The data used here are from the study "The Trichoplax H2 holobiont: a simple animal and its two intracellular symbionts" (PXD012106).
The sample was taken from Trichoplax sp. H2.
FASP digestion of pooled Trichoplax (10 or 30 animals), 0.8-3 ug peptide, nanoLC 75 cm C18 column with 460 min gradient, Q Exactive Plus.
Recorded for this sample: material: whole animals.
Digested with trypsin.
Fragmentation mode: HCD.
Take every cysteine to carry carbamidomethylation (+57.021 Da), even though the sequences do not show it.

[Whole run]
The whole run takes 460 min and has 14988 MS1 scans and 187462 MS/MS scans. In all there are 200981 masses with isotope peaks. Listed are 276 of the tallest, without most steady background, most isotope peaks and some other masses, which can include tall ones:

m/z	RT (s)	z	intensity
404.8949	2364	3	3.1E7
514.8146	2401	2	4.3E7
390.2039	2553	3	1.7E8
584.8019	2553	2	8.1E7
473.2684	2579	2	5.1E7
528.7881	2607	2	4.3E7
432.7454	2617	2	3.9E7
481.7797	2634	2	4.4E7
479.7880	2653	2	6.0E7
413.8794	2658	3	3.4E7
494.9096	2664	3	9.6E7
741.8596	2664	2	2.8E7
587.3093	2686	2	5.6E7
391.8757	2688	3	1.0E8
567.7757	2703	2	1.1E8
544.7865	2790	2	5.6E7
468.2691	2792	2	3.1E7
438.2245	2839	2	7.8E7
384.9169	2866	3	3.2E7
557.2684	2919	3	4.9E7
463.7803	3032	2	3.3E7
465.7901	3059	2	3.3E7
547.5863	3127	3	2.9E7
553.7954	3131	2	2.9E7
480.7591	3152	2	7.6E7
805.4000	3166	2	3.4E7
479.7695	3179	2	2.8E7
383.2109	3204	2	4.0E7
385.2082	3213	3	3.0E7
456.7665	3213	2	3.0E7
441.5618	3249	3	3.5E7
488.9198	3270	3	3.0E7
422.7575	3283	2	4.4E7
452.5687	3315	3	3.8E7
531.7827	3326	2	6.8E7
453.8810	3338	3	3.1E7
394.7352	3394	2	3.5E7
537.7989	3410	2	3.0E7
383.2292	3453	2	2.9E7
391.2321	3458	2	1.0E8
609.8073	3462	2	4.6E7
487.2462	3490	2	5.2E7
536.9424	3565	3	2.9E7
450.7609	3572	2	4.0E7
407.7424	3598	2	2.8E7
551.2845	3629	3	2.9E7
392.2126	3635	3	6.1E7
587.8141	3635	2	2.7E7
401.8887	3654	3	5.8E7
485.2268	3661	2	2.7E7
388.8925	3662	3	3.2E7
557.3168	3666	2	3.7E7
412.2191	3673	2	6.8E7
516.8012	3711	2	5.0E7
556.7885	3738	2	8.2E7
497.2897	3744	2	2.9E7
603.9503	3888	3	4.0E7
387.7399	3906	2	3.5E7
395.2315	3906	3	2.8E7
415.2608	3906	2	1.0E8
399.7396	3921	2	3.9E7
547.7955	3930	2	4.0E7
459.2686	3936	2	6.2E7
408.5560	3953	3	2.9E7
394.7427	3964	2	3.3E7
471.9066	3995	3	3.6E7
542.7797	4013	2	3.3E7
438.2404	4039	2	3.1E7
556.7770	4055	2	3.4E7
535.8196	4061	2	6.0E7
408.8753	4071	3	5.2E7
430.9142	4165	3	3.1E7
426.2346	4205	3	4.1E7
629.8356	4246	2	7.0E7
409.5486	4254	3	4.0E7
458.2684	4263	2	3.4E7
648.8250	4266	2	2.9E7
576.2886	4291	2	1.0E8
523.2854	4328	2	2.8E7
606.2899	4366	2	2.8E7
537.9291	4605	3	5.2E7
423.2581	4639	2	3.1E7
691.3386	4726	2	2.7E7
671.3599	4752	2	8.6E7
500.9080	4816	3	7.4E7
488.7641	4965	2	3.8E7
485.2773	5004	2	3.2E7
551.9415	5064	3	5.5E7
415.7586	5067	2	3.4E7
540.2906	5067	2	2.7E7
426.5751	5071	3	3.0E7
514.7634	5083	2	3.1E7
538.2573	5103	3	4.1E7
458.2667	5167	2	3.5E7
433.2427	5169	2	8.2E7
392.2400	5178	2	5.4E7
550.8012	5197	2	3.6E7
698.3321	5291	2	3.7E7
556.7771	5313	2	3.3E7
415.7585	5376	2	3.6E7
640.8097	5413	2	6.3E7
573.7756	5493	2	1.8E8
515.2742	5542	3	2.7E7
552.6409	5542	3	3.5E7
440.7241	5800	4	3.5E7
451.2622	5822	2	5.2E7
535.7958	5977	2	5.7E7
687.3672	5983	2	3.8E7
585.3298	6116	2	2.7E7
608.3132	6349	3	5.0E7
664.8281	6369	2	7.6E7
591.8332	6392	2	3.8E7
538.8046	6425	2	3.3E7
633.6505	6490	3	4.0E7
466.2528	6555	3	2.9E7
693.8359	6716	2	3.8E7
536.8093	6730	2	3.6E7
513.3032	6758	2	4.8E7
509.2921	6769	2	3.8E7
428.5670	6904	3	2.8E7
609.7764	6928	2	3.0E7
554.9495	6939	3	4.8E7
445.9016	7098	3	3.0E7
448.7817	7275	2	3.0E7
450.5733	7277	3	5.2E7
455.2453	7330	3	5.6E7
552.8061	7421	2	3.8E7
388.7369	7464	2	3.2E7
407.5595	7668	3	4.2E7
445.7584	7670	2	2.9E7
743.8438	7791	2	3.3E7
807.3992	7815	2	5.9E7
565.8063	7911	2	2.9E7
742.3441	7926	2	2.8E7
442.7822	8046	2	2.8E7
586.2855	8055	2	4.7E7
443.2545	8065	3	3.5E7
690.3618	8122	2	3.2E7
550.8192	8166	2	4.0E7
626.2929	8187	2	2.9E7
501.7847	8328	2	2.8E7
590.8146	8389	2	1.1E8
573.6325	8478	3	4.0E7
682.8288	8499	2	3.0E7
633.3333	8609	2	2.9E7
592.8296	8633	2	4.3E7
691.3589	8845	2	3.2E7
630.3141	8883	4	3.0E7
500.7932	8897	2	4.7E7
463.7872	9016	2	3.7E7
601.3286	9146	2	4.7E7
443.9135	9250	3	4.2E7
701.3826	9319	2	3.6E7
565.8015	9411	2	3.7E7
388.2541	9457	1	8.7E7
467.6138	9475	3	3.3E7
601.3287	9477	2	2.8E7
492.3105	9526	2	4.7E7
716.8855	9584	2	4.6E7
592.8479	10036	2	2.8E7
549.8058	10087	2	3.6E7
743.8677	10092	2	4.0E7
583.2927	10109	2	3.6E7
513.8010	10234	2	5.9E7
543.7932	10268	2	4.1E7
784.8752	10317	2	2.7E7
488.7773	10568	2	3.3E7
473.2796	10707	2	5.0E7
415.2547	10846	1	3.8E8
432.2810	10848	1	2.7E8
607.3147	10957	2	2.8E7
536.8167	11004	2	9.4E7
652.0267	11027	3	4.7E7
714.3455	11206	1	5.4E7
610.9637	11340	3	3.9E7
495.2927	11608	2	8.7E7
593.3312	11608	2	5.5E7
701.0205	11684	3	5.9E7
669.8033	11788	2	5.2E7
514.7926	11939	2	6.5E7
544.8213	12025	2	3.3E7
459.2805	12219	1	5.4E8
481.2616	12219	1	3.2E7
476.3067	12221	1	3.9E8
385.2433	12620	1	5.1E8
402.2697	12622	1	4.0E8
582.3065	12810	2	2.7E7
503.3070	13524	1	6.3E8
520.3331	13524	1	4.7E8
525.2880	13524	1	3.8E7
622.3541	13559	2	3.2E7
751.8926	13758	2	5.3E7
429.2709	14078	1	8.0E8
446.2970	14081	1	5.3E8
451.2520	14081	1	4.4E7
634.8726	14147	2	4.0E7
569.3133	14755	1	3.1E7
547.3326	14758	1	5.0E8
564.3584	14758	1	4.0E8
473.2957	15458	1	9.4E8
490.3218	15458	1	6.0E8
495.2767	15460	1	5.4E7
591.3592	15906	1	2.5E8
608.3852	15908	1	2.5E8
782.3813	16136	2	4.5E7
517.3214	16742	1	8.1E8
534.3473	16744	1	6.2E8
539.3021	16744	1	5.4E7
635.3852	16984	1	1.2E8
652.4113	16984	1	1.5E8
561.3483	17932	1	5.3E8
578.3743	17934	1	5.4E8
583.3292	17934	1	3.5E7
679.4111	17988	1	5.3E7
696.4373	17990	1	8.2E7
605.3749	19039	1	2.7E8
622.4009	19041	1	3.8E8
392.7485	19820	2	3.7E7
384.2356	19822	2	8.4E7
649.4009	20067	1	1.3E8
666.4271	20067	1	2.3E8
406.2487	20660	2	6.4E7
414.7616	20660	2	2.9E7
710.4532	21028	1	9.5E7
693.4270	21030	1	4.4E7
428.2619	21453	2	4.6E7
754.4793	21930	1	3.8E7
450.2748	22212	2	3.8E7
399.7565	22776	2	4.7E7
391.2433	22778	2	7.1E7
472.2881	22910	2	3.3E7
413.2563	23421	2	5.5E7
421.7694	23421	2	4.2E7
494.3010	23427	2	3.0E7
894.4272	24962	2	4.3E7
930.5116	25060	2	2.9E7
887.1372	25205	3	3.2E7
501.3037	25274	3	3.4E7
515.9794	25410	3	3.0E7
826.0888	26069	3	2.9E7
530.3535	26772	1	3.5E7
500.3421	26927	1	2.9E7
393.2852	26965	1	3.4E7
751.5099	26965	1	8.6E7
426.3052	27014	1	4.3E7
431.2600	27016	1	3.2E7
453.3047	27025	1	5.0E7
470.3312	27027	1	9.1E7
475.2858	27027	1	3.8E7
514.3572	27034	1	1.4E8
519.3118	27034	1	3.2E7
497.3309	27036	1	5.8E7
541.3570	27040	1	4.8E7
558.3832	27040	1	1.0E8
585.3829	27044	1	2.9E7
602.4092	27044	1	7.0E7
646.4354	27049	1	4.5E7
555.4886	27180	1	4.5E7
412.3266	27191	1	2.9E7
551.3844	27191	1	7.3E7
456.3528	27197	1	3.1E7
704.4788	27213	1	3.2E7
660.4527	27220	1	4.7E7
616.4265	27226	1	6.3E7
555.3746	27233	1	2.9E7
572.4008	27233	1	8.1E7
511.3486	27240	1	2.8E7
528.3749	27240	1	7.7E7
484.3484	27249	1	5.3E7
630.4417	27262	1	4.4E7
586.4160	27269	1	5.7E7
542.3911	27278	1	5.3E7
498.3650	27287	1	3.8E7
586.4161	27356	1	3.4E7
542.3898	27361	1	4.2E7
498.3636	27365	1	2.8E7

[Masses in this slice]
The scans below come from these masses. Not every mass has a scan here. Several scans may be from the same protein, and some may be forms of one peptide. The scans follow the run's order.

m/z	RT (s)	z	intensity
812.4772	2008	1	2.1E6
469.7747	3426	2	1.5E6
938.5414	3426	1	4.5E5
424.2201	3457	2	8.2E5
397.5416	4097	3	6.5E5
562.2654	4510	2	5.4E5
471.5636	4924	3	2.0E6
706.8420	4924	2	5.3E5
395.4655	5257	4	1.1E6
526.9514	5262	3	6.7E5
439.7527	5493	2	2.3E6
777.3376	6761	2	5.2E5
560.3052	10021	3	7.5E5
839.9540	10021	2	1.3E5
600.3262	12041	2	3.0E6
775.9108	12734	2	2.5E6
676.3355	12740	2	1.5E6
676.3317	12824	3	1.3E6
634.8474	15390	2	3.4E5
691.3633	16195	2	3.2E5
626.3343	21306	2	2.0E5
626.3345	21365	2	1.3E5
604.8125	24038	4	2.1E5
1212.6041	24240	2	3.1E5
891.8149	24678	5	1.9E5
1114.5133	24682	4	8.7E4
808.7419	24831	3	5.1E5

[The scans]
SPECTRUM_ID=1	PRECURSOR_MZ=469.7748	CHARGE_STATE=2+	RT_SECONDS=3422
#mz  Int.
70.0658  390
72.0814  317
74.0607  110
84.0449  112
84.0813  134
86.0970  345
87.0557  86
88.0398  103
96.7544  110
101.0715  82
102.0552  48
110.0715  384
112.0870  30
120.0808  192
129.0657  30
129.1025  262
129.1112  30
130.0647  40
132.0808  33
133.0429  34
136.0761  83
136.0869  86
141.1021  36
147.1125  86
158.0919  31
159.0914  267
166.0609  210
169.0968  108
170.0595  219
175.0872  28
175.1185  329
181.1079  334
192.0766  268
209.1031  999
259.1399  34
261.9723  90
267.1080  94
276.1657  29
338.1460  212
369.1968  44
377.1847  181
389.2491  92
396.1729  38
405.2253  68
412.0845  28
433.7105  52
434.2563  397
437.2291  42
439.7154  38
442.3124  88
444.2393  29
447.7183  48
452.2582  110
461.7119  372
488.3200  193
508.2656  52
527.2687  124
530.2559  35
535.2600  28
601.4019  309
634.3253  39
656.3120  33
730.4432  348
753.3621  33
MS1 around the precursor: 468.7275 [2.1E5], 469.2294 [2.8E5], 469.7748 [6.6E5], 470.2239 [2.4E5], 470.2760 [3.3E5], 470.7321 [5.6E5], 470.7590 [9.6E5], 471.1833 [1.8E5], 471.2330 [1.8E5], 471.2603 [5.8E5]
Peak annotations:
  209.1031 b2
  434.2563 y7^2
  110.0715 immonium H
  730.4432 y6
  86.0970 immonium L/I
  181.1079 a2
  175.1185 y1
  72.0814 immonium V
  601.4019 y5
  338.1460 b3
  488.3200 y4
  84.0449 immonium E-H2O
  74.0607 immonium T
  267.1080 int. HE
  389.2491 y3
  102.0552 immonium E
  259.1399 y2-NH3
  158.0919 y1-NH3
  112.0870 immonium R-NH3
  276.1657 y2
Peptide call: AHEIVLTR
Estimated probability: 0.99

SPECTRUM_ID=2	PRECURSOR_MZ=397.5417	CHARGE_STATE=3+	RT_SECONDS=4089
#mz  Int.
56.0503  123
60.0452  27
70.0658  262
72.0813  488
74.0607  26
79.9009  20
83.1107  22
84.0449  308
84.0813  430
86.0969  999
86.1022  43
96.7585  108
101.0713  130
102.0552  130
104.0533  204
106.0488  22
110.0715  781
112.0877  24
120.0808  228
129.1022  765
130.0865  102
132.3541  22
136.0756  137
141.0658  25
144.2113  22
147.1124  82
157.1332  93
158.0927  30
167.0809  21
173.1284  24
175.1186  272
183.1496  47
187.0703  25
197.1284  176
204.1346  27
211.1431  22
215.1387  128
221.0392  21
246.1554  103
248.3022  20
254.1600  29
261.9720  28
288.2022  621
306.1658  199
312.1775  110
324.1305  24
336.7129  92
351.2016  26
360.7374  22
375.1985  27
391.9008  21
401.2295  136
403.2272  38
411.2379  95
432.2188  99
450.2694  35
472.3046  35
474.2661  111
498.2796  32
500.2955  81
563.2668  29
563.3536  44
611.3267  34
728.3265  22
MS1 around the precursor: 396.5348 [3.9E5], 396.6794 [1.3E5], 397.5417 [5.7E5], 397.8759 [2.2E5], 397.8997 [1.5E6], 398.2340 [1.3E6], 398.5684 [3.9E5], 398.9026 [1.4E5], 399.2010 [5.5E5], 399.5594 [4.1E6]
Peak annotations:
  72.0813 immonium V
  84.0449 immonium E-H2O
  175.1186 y1
  70.0658 immonium P
  120.0808 immonium F
  104.0533 immonium M
  306.1658 b5-NH3^2
  401.2295 b3
  101.0713 immonium Q
  102.0552 immonium E
  246.1554 y2
  432.2188 y4
  500.2955 b4
  472.3046 a4
  611.3267 b5-NH3
  158.0927 y1-NH3
  563.2668 y5
  254.1600 b2
  375.1985 y3
  112.0877 immonium R-NH3
Peptide call: RPFVQMGEAR
Estimated probability: 0.99

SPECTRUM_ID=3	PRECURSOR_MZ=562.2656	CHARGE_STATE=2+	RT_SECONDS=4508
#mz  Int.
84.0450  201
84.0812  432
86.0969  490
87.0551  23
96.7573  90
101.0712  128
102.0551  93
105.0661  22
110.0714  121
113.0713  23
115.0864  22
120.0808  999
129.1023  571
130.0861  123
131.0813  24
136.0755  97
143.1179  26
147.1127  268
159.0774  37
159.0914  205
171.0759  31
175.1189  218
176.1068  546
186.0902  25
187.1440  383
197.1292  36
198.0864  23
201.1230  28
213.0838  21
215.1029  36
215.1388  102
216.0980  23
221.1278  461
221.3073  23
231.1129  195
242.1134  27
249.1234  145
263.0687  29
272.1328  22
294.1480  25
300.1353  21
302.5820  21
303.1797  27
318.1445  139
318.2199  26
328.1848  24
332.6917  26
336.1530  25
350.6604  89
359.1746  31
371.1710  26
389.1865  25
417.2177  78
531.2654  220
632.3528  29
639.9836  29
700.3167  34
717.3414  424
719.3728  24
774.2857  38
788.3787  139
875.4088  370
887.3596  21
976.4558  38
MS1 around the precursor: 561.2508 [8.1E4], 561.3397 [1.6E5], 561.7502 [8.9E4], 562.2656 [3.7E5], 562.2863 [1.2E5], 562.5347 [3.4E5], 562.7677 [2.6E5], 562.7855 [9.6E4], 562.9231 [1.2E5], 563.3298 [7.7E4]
Peak annotations:
  120.0808 immonium F
  221.1278 a2
  717.3414 y5
  875.4088 y7
  531.2654 y4
  175.1189 y1
  159.0914 immonium W
  84.0450 immonium Q-NH3
  231.1129 b2-H2O
  249.1234 b2
  788.3787 y6
  318.1445 b3-H2O
  101.0712 immonium Q
  350.6604 y5-NH3^2
  417.2177 y3
  976.4558 y8
  159.0774 int. SA
  700.3167 y5-NH3
  359.1746 y5^2
  303.1797 y2
  389.1865 b4-H2O
  336.1530 b3
  131.0813 int. SA-CO
  87.0551 immonium N
Peptide call: FTSAWNNQR
Estimated probability: 0.99

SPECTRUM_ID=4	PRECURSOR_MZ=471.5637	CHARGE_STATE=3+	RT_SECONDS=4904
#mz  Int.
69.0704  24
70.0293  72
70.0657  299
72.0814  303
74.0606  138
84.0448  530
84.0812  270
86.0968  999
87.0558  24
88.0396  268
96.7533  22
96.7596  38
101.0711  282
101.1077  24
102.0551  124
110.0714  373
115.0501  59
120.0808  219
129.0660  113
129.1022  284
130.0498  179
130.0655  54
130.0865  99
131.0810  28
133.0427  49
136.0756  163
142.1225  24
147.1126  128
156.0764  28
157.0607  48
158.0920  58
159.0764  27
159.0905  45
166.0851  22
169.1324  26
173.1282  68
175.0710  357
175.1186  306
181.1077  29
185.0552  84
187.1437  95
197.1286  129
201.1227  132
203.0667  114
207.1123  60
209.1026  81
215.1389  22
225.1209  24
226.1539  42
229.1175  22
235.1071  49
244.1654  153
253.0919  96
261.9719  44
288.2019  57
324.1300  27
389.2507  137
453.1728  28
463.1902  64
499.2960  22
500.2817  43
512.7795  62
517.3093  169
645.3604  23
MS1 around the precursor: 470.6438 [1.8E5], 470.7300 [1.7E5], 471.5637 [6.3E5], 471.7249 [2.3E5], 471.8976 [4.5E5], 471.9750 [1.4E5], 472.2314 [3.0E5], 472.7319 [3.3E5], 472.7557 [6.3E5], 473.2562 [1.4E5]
Peak annotations:
  86.0968 immonium L/I
  84.0448 immonium E-H2O
  110.0714 immonium H
  175.0710 a2
  175.1186 y1
  101.0711 immonium Q
  88.0396 a1
  517.3093 y4
  74.0606 immonium T
  389.2507 y3
  102.0551 immonium E
  203.0667 b2
  185.0552 b2-H2O
  512.7795 y8^2
  158.0920 y1-NH3
  288.2019 y2
  500.2817 y4-NH3
  453.1728 int. ADHE
  324.1300 int. ADH
  645.3604 y5
  499.2960 y4-H2O
Peptide call: DSADHELQQTIR
Estimated probability: 0.99

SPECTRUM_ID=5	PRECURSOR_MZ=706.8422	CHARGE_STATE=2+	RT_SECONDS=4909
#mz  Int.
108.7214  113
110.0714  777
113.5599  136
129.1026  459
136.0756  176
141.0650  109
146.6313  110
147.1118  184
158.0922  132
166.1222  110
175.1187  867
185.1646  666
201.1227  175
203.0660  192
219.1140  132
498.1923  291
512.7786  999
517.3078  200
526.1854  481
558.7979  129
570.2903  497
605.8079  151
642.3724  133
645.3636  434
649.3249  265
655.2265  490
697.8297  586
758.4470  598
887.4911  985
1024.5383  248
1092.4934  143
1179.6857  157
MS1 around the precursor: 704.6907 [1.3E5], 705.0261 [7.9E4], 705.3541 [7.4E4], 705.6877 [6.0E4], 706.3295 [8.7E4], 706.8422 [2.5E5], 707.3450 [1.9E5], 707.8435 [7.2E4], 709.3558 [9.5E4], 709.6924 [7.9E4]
Same neutral mass as scan 4, in a different charge state and at about the same time. Recurring here: scan 4's b2, y1, y4, y5 and y8^2.
Peak annotations:
  512.7786 y8^2
  887.4911 y7
  175.1187 y1
  110.0714 immonium H
  758.4470 y6
  697.8297 precursor-H2O^2
  570.2903 y9^2
  655.2265 b6
  526.1854 b5
  645.3636 y5
  498.1923 a5
  649.3249 y11^2
  1024.5383 y8
  517.3078 y4
  203.0660 b2
  605.8079 y10^2
  158.0922 y1-NH3
Peptide call: DSADHELQQTIR
Estimated probability: 0.99

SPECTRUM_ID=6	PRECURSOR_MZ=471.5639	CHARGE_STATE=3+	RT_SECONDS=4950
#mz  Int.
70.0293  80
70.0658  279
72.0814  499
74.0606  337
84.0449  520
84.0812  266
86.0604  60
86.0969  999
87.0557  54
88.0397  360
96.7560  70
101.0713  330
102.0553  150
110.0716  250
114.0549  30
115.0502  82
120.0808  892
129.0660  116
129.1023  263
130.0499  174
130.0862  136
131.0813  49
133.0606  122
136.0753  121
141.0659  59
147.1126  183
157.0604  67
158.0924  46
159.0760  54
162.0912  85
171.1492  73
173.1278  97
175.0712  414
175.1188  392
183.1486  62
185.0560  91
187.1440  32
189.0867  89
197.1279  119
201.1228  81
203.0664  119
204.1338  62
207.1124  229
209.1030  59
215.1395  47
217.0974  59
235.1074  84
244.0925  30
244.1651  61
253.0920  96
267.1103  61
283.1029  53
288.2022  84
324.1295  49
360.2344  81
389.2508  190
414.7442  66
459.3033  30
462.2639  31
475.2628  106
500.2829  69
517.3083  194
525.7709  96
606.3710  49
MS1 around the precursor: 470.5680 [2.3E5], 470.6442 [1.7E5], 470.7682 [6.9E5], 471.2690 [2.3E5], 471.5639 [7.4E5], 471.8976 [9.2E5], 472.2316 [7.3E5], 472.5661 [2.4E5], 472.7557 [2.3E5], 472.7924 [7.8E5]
The same neutral mass as scan 5, in a different charge state. Shared peaks include scan 5's b2, y1 and y4.
Peak annotations:
  86.0969 immonium L/I
  84.0449 immonium E-H2O
  175.0712 a2
  175.1188 y1
  88.0397 a1
  74.0606 immonium T
  101.0713 immonium Q
  110.0716 immonium H
  517.3083 y4
  389.2508 y3
  102.0553 immonium E
  203.0664 b2
  185.0560 b2-H2O
  288.2022 y2
  500.2829 y4-NH3
  324.1295 int. ADH
  158.0924 y1-NH3
Peptide call: DSADHELQQTIR
Estimated probability: 0.90

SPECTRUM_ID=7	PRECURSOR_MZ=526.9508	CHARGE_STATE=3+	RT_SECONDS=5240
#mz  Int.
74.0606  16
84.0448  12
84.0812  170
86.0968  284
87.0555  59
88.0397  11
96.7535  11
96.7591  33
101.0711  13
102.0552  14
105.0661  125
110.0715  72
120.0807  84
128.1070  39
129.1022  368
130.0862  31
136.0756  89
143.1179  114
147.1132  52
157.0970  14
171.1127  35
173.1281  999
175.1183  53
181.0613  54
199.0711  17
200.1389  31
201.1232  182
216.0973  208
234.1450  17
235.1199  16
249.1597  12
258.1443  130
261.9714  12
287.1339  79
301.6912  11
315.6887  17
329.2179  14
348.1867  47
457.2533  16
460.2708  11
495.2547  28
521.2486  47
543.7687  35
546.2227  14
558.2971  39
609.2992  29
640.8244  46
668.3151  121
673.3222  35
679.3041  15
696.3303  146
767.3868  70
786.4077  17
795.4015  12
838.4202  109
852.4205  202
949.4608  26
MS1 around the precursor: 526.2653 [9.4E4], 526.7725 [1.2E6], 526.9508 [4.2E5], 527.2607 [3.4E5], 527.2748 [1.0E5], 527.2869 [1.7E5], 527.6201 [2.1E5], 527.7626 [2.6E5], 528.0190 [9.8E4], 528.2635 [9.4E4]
Peak annotations:
  86.0968 immonium L/I
  84.0812 immonium K-NH3
  143.1179 a2
  136.0756 immonium Y
  110.0715 immonium H
  87.0555 immonium N
  175.1183 y1
  640.8244 y11^2
  558.2971 y5
  543.7687 y9^2
  673.3222 y6
  171.1127 b2
  949.4608 y8
  786.4077 y7
  315.6887 b6^2
  457.2533 y4
  74.0606 immonium T
  88.0397 immonium D
Peptide call: GIKPPHYLDTPNAR
Estimated probability: 0.99
Another precursor seems to contribute: SQAVFSQMR, charge 2, m/z 527.26; its peaks: b2 216.0973, b3 287.1339, y4 521.2486, y5 668.3151, y6 767.3868, y7 838.4202

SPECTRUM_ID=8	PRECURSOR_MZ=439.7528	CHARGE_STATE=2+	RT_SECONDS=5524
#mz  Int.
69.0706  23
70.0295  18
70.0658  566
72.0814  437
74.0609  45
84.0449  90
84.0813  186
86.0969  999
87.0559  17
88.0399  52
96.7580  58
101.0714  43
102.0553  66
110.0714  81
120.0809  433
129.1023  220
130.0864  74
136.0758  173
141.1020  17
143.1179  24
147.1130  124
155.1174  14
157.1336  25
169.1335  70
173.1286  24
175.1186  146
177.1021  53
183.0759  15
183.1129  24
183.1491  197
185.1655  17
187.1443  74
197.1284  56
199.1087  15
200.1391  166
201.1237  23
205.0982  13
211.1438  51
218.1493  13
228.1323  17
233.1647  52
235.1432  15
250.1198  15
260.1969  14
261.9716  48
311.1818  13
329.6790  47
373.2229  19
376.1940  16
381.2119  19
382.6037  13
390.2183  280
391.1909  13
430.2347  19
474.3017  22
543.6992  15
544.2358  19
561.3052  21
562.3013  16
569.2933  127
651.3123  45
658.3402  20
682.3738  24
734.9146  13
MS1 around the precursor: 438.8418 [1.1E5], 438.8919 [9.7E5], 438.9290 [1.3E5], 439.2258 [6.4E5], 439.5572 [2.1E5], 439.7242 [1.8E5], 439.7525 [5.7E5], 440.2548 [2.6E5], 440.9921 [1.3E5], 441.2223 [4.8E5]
Peak annotations:
  86.0969 immonium L/I
  70.0658 immonium P
  72.0814 immonium V
  120.0809 immonium F
  390.2183 y7^2
  129.1023 y1-H2O
  183.1491 int. PI-CO
  84.0813 immonium K-NH3
  569.2933 y5
  147.1130 y1
  130.0864 y1-NH3
  169.1335 a2
  197.1284 b2
  211.1438 int. PI
  74.0609 immonium T
  682.3738 y6
  173.1286 int. IS-CO
  183.1129 int. IS-H2O
  201.1237 int. IS
  381.2119 y3
Peptide call: VPISTFSK
Estimated probability: 0.95

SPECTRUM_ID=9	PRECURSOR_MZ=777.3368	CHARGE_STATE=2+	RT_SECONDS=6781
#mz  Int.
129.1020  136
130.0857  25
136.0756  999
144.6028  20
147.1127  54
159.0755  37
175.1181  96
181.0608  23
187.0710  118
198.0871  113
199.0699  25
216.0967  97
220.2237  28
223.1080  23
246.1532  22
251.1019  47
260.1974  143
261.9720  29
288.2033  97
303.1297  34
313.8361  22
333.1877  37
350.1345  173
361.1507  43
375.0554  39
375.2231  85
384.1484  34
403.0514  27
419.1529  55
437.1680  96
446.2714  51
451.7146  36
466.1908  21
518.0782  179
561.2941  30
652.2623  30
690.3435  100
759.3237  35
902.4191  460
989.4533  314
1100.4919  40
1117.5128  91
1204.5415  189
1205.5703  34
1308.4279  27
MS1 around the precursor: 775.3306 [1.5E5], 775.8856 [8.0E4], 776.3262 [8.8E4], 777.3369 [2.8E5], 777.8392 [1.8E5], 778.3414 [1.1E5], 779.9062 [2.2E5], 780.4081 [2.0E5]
Peak annotations:
  136.0756 immonium Y
  902.4191 y8
  989.4533 y9
  1204.5415 y11
  350.1345 b3
  187.0710 b2
  198.0871 int. SQ-H2O
  690.3435 y6
  216.0967 int. SQ
  437.1680 b4
  175.1181 y1
  1117.5128 y10
  419.1529 b4-H2O
  446.2714 y4
  251.1019 int. YS
  1100.4919 y10-NH3
  333.1877 y3
  159.0755 a2
  451.7146 y8^2
  303.1297 int. SQS
  652.2623 b6
  561.2941 y5
  223.1080 int. YS-CO
  466.1908 int. YSQS
Peptide call: DAYSQSPDEDLASR
Estimated probability: 0.99

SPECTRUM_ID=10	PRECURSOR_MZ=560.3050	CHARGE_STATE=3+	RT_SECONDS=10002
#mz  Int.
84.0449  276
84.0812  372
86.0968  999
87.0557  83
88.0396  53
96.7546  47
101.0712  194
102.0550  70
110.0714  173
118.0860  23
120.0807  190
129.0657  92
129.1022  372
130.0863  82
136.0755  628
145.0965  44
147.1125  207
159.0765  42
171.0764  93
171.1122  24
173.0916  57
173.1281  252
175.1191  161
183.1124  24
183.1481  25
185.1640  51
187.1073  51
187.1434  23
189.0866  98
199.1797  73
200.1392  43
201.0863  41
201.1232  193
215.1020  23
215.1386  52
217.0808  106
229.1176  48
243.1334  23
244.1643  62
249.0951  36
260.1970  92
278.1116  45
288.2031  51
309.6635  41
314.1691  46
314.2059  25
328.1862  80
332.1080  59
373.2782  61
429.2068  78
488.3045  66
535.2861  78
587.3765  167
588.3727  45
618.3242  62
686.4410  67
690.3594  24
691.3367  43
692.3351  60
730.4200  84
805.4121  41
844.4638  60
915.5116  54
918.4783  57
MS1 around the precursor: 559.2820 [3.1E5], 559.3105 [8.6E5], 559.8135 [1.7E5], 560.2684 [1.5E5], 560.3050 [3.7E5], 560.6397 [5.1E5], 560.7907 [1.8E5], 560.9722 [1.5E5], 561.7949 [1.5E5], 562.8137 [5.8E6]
Peak annotations:
  86.0968 immonium L/I
  136.0755 immonium Y
  84.0812 immonium K-NH3
  129.1022 y1-H2O
  84.0449 immonium Q-NH3
  147.1125 y1
  101.0712 immonium Q
  587.3765 y5
  260.1970 y2
  87.0557 immonium N
  130.0863 y1-NH3
  328.1862 int. VDL
  535.2861 b5
  686.4410 y6
  488.3045 y4
  618.3242 b6-H2O
  373.2782 y3
  915.5116 y8
  88.0396 immonium D
  314.1691 int. DVV
  309.6635 b6-H2O^2
  187.1434 y3^2
Peptide call: KVSGYTQNDVVDLIK
Estimated probability: 0.99

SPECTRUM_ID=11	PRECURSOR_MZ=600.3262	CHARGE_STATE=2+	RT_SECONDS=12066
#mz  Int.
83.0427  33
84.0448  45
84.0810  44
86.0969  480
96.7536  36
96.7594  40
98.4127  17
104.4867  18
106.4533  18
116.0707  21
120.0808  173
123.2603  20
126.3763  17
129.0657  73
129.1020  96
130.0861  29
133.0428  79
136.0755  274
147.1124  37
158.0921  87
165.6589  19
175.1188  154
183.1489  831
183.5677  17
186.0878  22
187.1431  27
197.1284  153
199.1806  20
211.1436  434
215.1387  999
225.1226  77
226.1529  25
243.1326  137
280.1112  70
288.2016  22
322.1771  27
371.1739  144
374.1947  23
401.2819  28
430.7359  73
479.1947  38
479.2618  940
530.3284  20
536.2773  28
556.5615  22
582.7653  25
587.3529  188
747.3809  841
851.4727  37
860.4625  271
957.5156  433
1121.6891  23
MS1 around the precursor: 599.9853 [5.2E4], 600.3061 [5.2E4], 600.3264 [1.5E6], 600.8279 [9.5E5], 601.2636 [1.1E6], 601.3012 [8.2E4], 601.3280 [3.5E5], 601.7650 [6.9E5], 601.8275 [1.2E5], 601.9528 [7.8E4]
Peak annotations:
  215.1387 a2
  479.2618 y8^2
  747.3809 y6
  183.1489 int. IP-CO
  86.0969 immonium L/I
  211.1436 int. IP
  957.5156 y8
  860.4625 y7
  587.3529 y5
  175.1188 y1
  371.1739 int. PLC
  243.1326 b2
  158.0921 y1-NH3
  133.0428 immonium C(cam)
  225.1226 b2-H2O
  430.7359 y7^2
  84.0448 immonium E-H2O
  401.2819 y3
  322.1771 b3-H2O
  374.1947 y6^2
  288.2016 y2
  530.3284 y4
Peptide call: EIPLCGEIIR
Estimated probability: 0.99

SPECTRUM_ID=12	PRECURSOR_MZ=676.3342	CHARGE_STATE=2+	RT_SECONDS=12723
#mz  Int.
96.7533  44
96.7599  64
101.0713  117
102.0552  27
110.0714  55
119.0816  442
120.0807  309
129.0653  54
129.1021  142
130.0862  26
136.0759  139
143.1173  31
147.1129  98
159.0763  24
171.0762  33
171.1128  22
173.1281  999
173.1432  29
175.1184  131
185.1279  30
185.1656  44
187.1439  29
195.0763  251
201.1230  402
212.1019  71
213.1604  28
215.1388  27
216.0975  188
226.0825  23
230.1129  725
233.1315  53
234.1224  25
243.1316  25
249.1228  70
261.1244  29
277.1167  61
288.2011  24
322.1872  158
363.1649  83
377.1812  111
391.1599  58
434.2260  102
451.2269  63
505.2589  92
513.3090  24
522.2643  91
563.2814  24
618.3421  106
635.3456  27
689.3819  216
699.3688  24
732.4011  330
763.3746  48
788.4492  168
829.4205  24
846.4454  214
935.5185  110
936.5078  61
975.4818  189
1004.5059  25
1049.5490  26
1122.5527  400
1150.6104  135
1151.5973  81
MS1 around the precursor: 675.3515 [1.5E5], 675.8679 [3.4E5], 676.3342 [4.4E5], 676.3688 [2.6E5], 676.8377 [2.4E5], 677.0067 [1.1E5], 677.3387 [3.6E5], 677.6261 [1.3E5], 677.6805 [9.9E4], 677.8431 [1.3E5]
Peak annotations:
  230.1129 b2
  1122.5527 y9
  732.4011 y6
  120.0807 immonium F
  846.4454 y7
  975.4818 y8
  322.1872 y2
  175.1184 y1
  101.0713 immonium Q
  377.1812 b3
  522.2643 y4
  212.1019 b2-H2O
  451.2269 y3
  391.1599 int. FEN
  102.0552 immonium E
  635.3456 y5
  829.4205 y7-NH3
Peptide call: TQFENPIAEFR
Estimated probability: 0.99
Another precursor seems to contribute: TVTNFVALATGEK, charge 2, m/z 675.87; its peaks: y1 147.1129, b2 201.1230, y4 434.2260, y5 505.2589, b5 563.2814, y6 618.3421, y7 689.3819, y8 788.4492, y9 935.5185, y11 1150.6104

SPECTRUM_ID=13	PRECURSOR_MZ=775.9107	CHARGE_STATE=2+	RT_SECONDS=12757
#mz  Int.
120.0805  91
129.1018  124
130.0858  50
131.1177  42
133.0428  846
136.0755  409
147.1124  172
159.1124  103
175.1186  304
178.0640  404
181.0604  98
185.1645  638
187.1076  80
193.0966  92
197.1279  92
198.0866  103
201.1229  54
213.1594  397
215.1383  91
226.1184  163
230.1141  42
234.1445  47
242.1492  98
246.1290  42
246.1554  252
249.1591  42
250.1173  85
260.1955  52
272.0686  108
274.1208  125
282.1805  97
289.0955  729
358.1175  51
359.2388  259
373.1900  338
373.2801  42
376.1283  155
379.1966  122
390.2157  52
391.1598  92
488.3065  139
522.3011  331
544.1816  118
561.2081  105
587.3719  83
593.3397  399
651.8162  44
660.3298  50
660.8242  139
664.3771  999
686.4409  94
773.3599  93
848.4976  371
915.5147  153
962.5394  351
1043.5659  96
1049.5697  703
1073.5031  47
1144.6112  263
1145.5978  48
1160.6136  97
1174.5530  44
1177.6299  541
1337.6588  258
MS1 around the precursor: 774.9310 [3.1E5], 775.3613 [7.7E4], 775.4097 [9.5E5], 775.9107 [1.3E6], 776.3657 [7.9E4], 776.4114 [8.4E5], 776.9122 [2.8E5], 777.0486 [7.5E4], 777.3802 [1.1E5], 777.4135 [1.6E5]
Against scan 10, the neutral mass is about 128.09 Da lighter. Shared peaks include scan 10's y1, y2, y3, y4, y5, y6 and y8.
Peak annotations:
  136.0755 immonium Y
  1144.6112 y10
  147.1124 y1
  226.1184 b3-H2O
  915.5147 y8
  488.3065 y4
  129.1018 y1-H2O
  159.1124 a2
  1043.5659 y9
  686.4409 y6
  587.3719 y5
  187.1076 b2
  260.1955 y2
  130.0858 y1-NH3
  373.2801 y3
Peptide call: VSGYTQNDVVDLIK
Estimated probability: 0.90
Another precursor seems to contribute: VLCQSNAIAAYLAR, charge 2, m/z 775.41; its peaks: y1 175.1186, b2 213.1594, y2 246.1554, y3 359.2388, b3 373.1900, y4 522.3011, y5 593.3397, y6 664.3771, b7 773.3599, y8 848.4976, y9 962.5394, y10 1049.5697, y11 1177.6299, y12 1337.6588

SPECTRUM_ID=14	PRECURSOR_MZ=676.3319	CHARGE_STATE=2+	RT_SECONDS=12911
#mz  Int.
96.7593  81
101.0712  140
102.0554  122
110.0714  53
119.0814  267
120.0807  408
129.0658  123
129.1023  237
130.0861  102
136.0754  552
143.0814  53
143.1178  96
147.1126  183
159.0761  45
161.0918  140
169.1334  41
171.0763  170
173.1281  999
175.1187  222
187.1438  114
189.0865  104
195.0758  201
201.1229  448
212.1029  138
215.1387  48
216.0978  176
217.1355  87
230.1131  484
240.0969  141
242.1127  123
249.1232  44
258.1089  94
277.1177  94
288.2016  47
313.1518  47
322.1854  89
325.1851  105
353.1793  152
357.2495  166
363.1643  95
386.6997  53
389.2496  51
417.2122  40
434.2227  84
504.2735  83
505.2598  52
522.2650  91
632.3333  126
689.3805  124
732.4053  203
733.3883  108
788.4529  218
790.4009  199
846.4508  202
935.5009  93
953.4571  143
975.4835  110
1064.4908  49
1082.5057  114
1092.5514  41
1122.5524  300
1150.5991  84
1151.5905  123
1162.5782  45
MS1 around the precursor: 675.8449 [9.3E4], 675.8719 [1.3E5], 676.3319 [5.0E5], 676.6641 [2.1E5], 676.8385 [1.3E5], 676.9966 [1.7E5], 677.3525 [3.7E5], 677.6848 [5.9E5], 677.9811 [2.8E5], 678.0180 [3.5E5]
The same precursor as scan 12, but 3 min later. The peaks in common include scan 12's b2, y1, y2, y4, y6, y7, y8 and y9.
Peak annotations:
  230.1131 b2
  120.0807 immonium F
  1122.5524 y9
  175.1187 y1
  732.4053 y6
  846.4508 y7
  101.0712 immonium Q
  212.1029 b2-H2O
  102.0554 immonium E
  975.4835 y8
  325.1851 int. NPI
  522.2650 y4
  322.1854 y2
Peptide call: TQFENPIAEFR
Estimated probability: 0.90

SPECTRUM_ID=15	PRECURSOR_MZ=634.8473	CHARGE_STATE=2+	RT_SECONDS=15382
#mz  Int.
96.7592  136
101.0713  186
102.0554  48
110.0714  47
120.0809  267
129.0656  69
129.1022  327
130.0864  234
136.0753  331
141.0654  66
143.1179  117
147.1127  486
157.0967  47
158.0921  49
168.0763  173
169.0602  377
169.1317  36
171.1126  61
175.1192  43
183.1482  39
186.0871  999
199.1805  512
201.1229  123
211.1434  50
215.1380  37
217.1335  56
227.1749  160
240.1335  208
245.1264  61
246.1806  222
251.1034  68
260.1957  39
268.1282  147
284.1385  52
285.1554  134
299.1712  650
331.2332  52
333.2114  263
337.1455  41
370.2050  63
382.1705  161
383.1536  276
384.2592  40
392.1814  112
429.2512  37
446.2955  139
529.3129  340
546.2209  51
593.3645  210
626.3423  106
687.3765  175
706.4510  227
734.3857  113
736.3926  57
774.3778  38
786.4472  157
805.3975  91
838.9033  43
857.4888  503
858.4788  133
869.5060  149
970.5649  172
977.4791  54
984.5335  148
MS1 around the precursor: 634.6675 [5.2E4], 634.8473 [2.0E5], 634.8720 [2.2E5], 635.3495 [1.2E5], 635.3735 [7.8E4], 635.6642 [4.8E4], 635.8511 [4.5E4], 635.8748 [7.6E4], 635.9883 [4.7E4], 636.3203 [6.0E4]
Peak annotations:
  186.0871 b2
  147.1127 y1
  169.0602 b2-NH3
  136.0753 immonium Y
  129.1022 y1-H2O
  383.1536 b4-NH3
  120.0809 immonium F
  333.2114 y3
  130.0864 y1-NH3
  706.4510 y6
  246.1806 y2
  593.3645 y5
  101.0713 a1
  168.0763 b2-H2O
  382.1705 b4-H2O
  869.5060 y7
  984.5335 y8
  268.1282 b3-NH3
  446.2955 y4
  285.1554 b3
  201.1229 int. LS
  392.1814 int. DYL
  546.2209 b5-NH3
  158.0921 a2
  157.0967 int. GV
Peptide call: QGVDYLFLSVK
Estimated probability: 0.99
Another precursor seems to contribute: GQLIAVSAPWVK, charge 2, m/z 634.87; its peaks: b3 299.1712, y4 529.3129, y6 687.3765, y7 786.4472, y8 857.4888, y9 970.5649

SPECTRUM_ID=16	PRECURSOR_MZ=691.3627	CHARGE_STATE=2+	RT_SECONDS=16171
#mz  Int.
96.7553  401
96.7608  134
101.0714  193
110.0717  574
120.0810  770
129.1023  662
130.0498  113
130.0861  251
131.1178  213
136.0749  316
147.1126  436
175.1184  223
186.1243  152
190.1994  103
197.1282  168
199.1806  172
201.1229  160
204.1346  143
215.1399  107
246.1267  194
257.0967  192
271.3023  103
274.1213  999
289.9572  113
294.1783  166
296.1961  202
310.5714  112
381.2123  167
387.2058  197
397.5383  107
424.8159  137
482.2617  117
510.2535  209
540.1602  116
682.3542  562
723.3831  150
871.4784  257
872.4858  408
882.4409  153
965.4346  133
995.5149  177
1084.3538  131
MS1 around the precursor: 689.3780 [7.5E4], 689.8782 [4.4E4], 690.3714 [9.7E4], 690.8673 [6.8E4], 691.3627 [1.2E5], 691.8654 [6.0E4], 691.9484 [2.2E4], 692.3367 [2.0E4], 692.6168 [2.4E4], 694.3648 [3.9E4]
Peak annotations:
  274.1213 b2
  120.0810 immonium F
  129.1023 y1-H2O
  682.3542 y6
  147.1126 y1
  130.0861 y1-NH3
  387.2058 b3
  246.1267 a2
  995.5149 y9
  381.2123 y3
  882.4409 y8
Peptide call: LCILAEPGFFSK
Estimated probability: 0.98

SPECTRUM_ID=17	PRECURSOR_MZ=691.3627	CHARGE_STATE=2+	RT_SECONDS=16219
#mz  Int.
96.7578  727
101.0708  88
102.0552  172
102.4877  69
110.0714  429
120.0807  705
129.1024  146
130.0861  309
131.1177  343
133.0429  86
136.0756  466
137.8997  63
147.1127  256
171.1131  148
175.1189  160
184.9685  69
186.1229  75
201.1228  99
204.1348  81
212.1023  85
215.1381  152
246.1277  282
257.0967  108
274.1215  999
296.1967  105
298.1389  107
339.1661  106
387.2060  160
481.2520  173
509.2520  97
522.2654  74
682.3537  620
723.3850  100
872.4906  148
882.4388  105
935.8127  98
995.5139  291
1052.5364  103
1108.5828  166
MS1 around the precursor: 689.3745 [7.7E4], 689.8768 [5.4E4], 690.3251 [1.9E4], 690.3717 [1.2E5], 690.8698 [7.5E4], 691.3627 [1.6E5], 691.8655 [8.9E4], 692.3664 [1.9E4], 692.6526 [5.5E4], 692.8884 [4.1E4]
Same precursor as scan 16. The peaks in common include scan 16's b2, b3, y1, y6, y8 and y9.
Peak annotations:
  274.1215 b2
  120.0807 immonium F
  682.3537 y6
  130.0861 y1-NH3
  995.5139 y9
  246.1277 a2
  147.1127 y1
  102.0552 immonium E
  387.2060 b3
  129.1024 y1-H2O
  298.1389 int. AEP
  882.4388 y8
  133.0429 immonium C(cam)
Peptide call: LCILAEPGFFSK
Estimated probability: 0.90

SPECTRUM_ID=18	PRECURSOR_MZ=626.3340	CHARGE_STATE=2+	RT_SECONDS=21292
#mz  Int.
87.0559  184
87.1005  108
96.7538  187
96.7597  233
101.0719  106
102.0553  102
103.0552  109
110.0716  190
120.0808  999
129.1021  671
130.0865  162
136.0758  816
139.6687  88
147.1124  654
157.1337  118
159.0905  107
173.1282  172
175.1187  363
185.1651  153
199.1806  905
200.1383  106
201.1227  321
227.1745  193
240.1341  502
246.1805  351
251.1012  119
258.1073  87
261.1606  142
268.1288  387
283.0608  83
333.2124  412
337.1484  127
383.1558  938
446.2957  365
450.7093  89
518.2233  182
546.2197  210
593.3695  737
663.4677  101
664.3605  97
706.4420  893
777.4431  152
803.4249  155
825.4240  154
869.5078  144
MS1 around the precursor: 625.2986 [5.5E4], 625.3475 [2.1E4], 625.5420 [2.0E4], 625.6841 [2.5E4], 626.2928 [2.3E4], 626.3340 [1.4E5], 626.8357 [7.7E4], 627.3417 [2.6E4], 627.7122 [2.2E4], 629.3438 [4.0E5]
Relative to scan 15, this peptide measures about 17.03 Da lighter. Recurring here: scan 15's y1, y2, y3, y4, y5, y6 and y7. Moved by the same mass: scan 15's b3 to 268.1288.
Peak annotations:
  120.0808 immonium F
  383.1558 b4
  706.4420 y6
  136.0758 immonium Y
  593.3695 y5
  129.1021 y1-H2O
  147.1124 y1
  240.1341 a3
  333.2124 y3
  268.1288 b3
  446.2957 y4
  246.1805 y2
  201.1227 int. LS
  546.2197 b5
  518.2233 a5
  173.1282 int. LS-CO
  130.0865 y1-NH3
  869.5078 y7
  261.1606 int. LF
  251.1012 b3-NH3
  101.0719 immonium Q
Peptide call: [Gln->pyro-Glu]-QGVDYLFLSVK
Estimated probability: 0.99

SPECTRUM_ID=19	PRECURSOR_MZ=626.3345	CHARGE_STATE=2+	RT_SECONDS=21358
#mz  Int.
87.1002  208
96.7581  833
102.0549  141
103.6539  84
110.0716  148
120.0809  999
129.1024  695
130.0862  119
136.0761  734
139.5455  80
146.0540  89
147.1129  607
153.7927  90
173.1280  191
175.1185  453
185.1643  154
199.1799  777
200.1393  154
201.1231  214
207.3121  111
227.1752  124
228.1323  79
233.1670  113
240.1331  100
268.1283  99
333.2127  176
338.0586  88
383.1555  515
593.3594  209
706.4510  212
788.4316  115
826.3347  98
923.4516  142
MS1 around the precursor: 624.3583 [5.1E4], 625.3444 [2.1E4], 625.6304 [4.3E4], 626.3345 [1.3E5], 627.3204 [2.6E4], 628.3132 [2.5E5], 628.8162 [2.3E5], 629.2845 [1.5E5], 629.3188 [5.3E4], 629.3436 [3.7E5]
Same precursor as scan 18. Shared peaks include scan 18's b3, b4, y1, y3, y5 and y6.
Peak annotations:
  120.0809 immonium F
  136.0761 immonium Y
  129.1024 y1-H2O
  147.1129 y1
  383.1555 b4
  201.1231 int. LS
  706.4510 y6
  593.3594 y5
  173.1280 int. LS-CO
  333.2127 y3
  130.0862 y1-NH3
  240.1331 a3
  268.1283 b3
Peptide call: [Gln->pyro-Glu]-QGVDYLFLSVK
Estimated probability: 0.99

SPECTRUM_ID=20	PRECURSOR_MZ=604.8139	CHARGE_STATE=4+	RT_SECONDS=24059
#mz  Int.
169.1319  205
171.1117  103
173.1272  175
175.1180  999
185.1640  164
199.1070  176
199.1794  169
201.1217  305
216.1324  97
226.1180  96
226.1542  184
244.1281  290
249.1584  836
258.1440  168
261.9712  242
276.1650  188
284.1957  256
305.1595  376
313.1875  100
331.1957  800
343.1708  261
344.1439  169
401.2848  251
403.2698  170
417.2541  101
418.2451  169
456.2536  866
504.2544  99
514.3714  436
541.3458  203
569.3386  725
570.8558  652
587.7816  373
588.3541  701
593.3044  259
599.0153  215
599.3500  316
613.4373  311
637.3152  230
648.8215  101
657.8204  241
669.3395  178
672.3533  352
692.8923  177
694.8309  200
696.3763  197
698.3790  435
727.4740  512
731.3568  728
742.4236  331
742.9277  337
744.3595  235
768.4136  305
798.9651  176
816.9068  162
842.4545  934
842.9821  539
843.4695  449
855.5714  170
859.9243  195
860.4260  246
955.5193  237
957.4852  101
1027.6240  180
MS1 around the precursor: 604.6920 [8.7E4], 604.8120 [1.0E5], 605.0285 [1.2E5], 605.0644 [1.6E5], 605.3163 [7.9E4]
Peak annotations:
  456.2536 b4
  331.1957 y3
  731.3568 y13^2
  569.3386 b5
  698.3790 b6
  343.1708 b3
  593.3044 y11^2
  860.4260 y16^2 isotope
  657.8204 y12^2
  955.5193 b9
  541.3458 a5
  859.9243 y16^2
  276.1650 b5-H2O^2
  258.1440 int. SGL
  648.8215 y12-H2O^2
  313.1875 y3-H2O
  216.1324 y2-H2O
Peptide call: RGELLESGLFEGNHYGTPKPSK
Estimated probability: 0.90

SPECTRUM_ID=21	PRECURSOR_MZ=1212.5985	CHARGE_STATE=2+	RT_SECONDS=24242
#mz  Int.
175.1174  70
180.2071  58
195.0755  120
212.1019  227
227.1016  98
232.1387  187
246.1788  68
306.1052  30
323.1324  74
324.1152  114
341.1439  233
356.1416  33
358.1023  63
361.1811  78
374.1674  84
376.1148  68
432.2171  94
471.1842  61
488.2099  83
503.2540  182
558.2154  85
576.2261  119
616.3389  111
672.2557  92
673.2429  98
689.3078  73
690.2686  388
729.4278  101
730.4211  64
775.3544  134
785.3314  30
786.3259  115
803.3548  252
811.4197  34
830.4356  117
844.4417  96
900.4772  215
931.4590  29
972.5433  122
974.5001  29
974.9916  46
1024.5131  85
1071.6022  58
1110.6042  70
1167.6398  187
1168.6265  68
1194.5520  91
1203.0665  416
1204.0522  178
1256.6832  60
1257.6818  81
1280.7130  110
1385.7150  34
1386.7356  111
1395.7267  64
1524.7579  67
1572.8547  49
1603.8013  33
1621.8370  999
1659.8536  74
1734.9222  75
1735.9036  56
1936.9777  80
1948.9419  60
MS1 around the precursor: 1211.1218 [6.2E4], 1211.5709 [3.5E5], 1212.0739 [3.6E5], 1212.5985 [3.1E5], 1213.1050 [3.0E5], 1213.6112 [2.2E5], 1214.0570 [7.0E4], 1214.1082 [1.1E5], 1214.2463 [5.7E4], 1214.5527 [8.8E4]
Peak annotations:
  1621.8370 y14
  690.2686 b6
  803.3548 b7
  341.1439 b3
  212.1019 b2
  900.4772 y7
  1167.6398 y10
  775.3544 a7
  195.0755 b2-NH3
  576.2261 int. PEFSD
  786.3259 b7-NH3
  324.1152 b3-NH3
  1280.7130 y11
  673.2429 b6-NH3
  227.1016 int. PE
  672.2557 b6-H2O
  558.2154 b5-NH3
  374.1674 int. PEF
  488.2099 b4
  1936.9777 y17
  1734.9222 y15
  323.1324 b3-H2O
  689.3078 int. PEFSDI
  1110.6042 y9
  246.1788 y2
  1395.7267 y12
  471.1842 b4-NH3
  811.4197 y14^2
  356.1416 int. PEE
  785.3314 b7-H2O
Peptide call: NPEFSDIPEDLGPLPEEWIVK
Estimated probability: 0.99

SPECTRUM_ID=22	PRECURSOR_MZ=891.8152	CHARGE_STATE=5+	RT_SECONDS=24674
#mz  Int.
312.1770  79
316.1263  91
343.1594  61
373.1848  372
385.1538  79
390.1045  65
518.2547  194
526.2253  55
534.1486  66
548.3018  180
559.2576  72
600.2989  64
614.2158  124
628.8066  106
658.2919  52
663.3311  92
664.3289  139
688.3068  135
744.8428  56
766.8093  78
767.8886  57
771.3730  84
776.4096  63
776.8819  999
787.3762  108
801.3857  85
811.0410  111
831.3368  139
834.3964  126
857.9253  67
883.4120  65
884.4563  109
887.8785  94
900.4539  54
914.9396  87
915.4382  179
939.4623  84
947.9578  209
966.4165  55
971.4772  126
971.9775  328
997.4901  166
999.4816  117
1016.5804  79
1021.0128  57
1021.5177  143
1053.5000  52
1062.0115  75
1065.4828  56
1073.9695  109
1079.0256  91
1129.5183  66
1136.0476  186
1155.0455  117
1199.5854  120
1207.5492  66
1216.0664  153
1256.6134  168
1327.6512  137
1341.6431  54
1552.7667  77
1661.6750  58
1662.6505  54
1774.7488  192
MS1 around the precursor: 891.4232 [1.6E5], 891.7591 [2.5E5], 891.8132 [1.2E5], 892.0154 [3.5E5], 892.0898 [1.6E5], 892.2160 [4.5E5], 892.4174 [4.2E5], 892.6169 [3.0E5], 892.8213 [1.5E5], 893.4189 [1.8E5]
Peak annotations:
  776.8819 y13^2
  373.1848 int. PFQ
  947.9578 y16^2
  518.2547 y13^3
  1774.7488 b14
  548.3018 y4
  1256.6134 y10
  997.4901 y17^2
  831.3368 b13^2
  664.3289 y11^2
  1327.6512 y11
  688.3068 int. PFQWE
  834.3964 y14^2
  1199.5854 y9
  999.4816 b8
  1155.0455 y19^2
  1073.9695 b17^2
  884.4563 b7
  787.3762 int. PFQWEV
  628.8066 y10^2
  887.8785 b14^2
  663.3311 y5
  316.1263 int. WE
  771.3730 b6
  939.4623 y7
  312.1770 y2
  766.8093 b12^2
  1552.7667 y13
  1062.0115 y18^2
  534.1486 int. DCEE
  600.2989 y9^2
  776.4096 y6
  343.1594 int. IND
  1661.6750 b13
  767.8886 y13-H2O^2
  658.2919 b5
  1053.5000 y18-NH3^2
Peptide call: YQQHTLLDCEEDELPFQWEVINDPQAGPYYIDHVHR
Estimated probability: 0.99

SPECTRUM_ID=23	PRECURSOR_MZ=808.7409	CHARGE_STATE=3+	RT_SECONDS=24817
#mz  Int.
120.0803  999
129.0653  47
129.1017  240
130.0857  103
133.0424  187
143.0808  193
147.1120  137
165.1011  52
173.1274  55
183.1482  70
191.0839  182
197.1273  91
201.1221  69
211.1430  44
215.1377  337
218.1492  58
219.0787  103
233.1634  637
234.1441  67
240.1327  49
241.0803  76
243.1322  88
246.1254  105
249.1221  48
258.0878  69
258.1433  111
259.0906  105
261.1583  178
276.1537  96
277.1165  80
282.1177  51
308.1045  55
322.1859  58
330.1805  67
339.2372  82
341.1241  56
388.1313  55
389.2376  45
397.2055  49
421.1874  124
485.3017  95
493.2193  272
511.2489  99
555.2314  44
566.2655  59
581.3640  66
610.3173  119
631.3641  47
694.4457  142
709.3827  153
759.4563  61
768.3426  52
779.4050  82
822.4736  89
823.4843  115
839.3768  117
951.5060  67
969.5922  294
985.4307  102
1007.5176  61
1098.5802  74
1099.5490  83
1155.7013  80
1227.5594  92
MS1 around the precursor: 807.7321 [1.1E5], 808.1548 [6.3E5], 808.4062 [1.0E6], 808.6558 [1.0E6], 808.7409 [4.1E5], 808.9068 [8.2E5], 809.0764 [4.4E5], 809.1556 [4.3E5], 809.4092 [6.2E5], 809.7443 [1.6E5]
Peak annotations:
  120.0803 immonium F
  215.1377 a2
  129.1017 y1-H2O
  709.3827 y6
  147.1120 y1
  610.3173 y5
  130.0857 y1-NH3
  511.2489 y4
  1227.5594 b11
  822.4736 y7
  243.1322 b2
  1098.5802 y9
  951.5060 y8
  234.1441 y2
  322.1859 b5^2
  397.2055 y3
Peptide call: EIPFREDGPADVFEIVVNYSK
Estimated probability: 0.99

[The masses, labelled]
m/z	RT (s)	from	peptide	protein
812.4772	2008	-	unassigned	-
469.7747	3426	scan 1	AHEIVLTR	Uncharacterized protein (B3RUE9)
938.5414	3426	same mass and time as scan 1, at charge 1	AHEIVLTR	Uncharacterized protein (B3RUE9)
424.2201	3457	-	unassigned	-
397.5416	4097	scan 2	RPFVQMGEAR	AB hydrolase-1 domain-containing protein (B3S949)
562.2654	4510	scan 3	FTSAWNNQR	AB hydrolase-1 domain-containing protein (B3S949)
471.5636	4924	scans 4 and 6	DSADHELQQTIR	Uncharacterized protein (B3RUE9)
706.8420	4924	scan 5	DSADHELQQTIR	Uncharacterized protein (B3RUE9)
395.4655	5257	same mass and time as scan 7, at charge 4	GIKPPHYLDTPNAR	Uncharacterized protein (B3RUE9)
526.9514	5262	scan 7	GIKPPHYLDTPNAR	Uncharacterized protein (B3RUE9)
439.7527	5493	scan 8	VPISTFSK	AB hydrolase-1 domain-containing protein (B3S949)
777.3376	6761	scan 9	DAYSQSPDEDLASR	Uncharacterized protein (B3RUE9)
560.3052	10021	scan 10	KVSGYTQNDVVDLIK	Uncharacterized protein (B3RUE9)
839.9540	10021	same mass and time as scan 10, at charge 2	KVSGYTQNDVVDLIK	Uncharacterized protein (B3RUE9)
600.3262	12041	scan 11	EIPLCGEIIR	Uncharacterized protein (B3RUE9)
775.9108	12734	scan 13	VSGYTQNDVVDLIK	Uncharacterized protein (B3RUE9)
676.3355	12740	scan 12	TQFENPIAEFR	Uncharacterized protein (B3RUE9)
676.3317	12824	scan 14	TQFENPIAEFR	Uncharacterized protein (B3RUE9)
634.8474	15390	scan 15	QGVDYLFLSVK	Uncharacterized protein (B3RUE9)
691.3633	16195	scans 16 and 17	LCILAEPGFFSK	AB hydrolase-1 domain-containing protein (B3S949)
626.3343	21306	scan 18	[Gln->pyro-Glu]-QGVDYLFLSVK	Uncharacterized protein (B3RUE9)
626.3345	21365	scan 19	[Gln->pyro-Glu]-QGVDYLFLSVK	Uncharacterized protein (B3RUE9)
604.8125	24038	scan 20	RGELLESGLFEGNHYGTPKPSK	Uncharacterized protein (B3RUE9)
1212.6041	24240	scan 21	NPEFSDIPEDLGPLPEEWIVK	Uncharacterized protein (B3RUE9)
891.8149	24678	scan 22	YQQHTLLDCEEDELPFQWEVINDPQAGPYYIDHVHR	Uncharacterized protein (B3RUE9)
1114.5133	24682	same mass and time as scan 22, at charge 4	YQQHTLLDCEEDELPFQWEVINDPQAGPYYIDHVHR	Uncharacterized protein (B3RUE9)
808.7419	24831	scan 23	EIPFREDGPADVFEIVVNYSK	AB hydrolase-1 domain-containing protein (B3S949)

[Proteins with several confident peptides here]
- Scans 1, 4, 5, 6, 7, 9, 10, 11, 12, 13, 14, 15, 18, 19, 20, 21 and 22: 12 peptides of Uncharacterized protein (TRIADDRAFT_24598, B3RUE9, Trichoplax adhaerens). These scans cover residues 14-21, 71-85, 117-128, 149-159, 167-188, 220-240, 268-303, 305-315 and 320-357 of its 597 residues.
- Scans 2, 3, 8, 16, 17 and 23: 5 peptides of AB hydrolase-1 domain-containing protein (TRIADDRAFT_60698, B3S949, Trichoplax adhaerens). These scans cover residues 13-20, 207-216, 225-245, 255-266 and 271-279 of its 312 residues.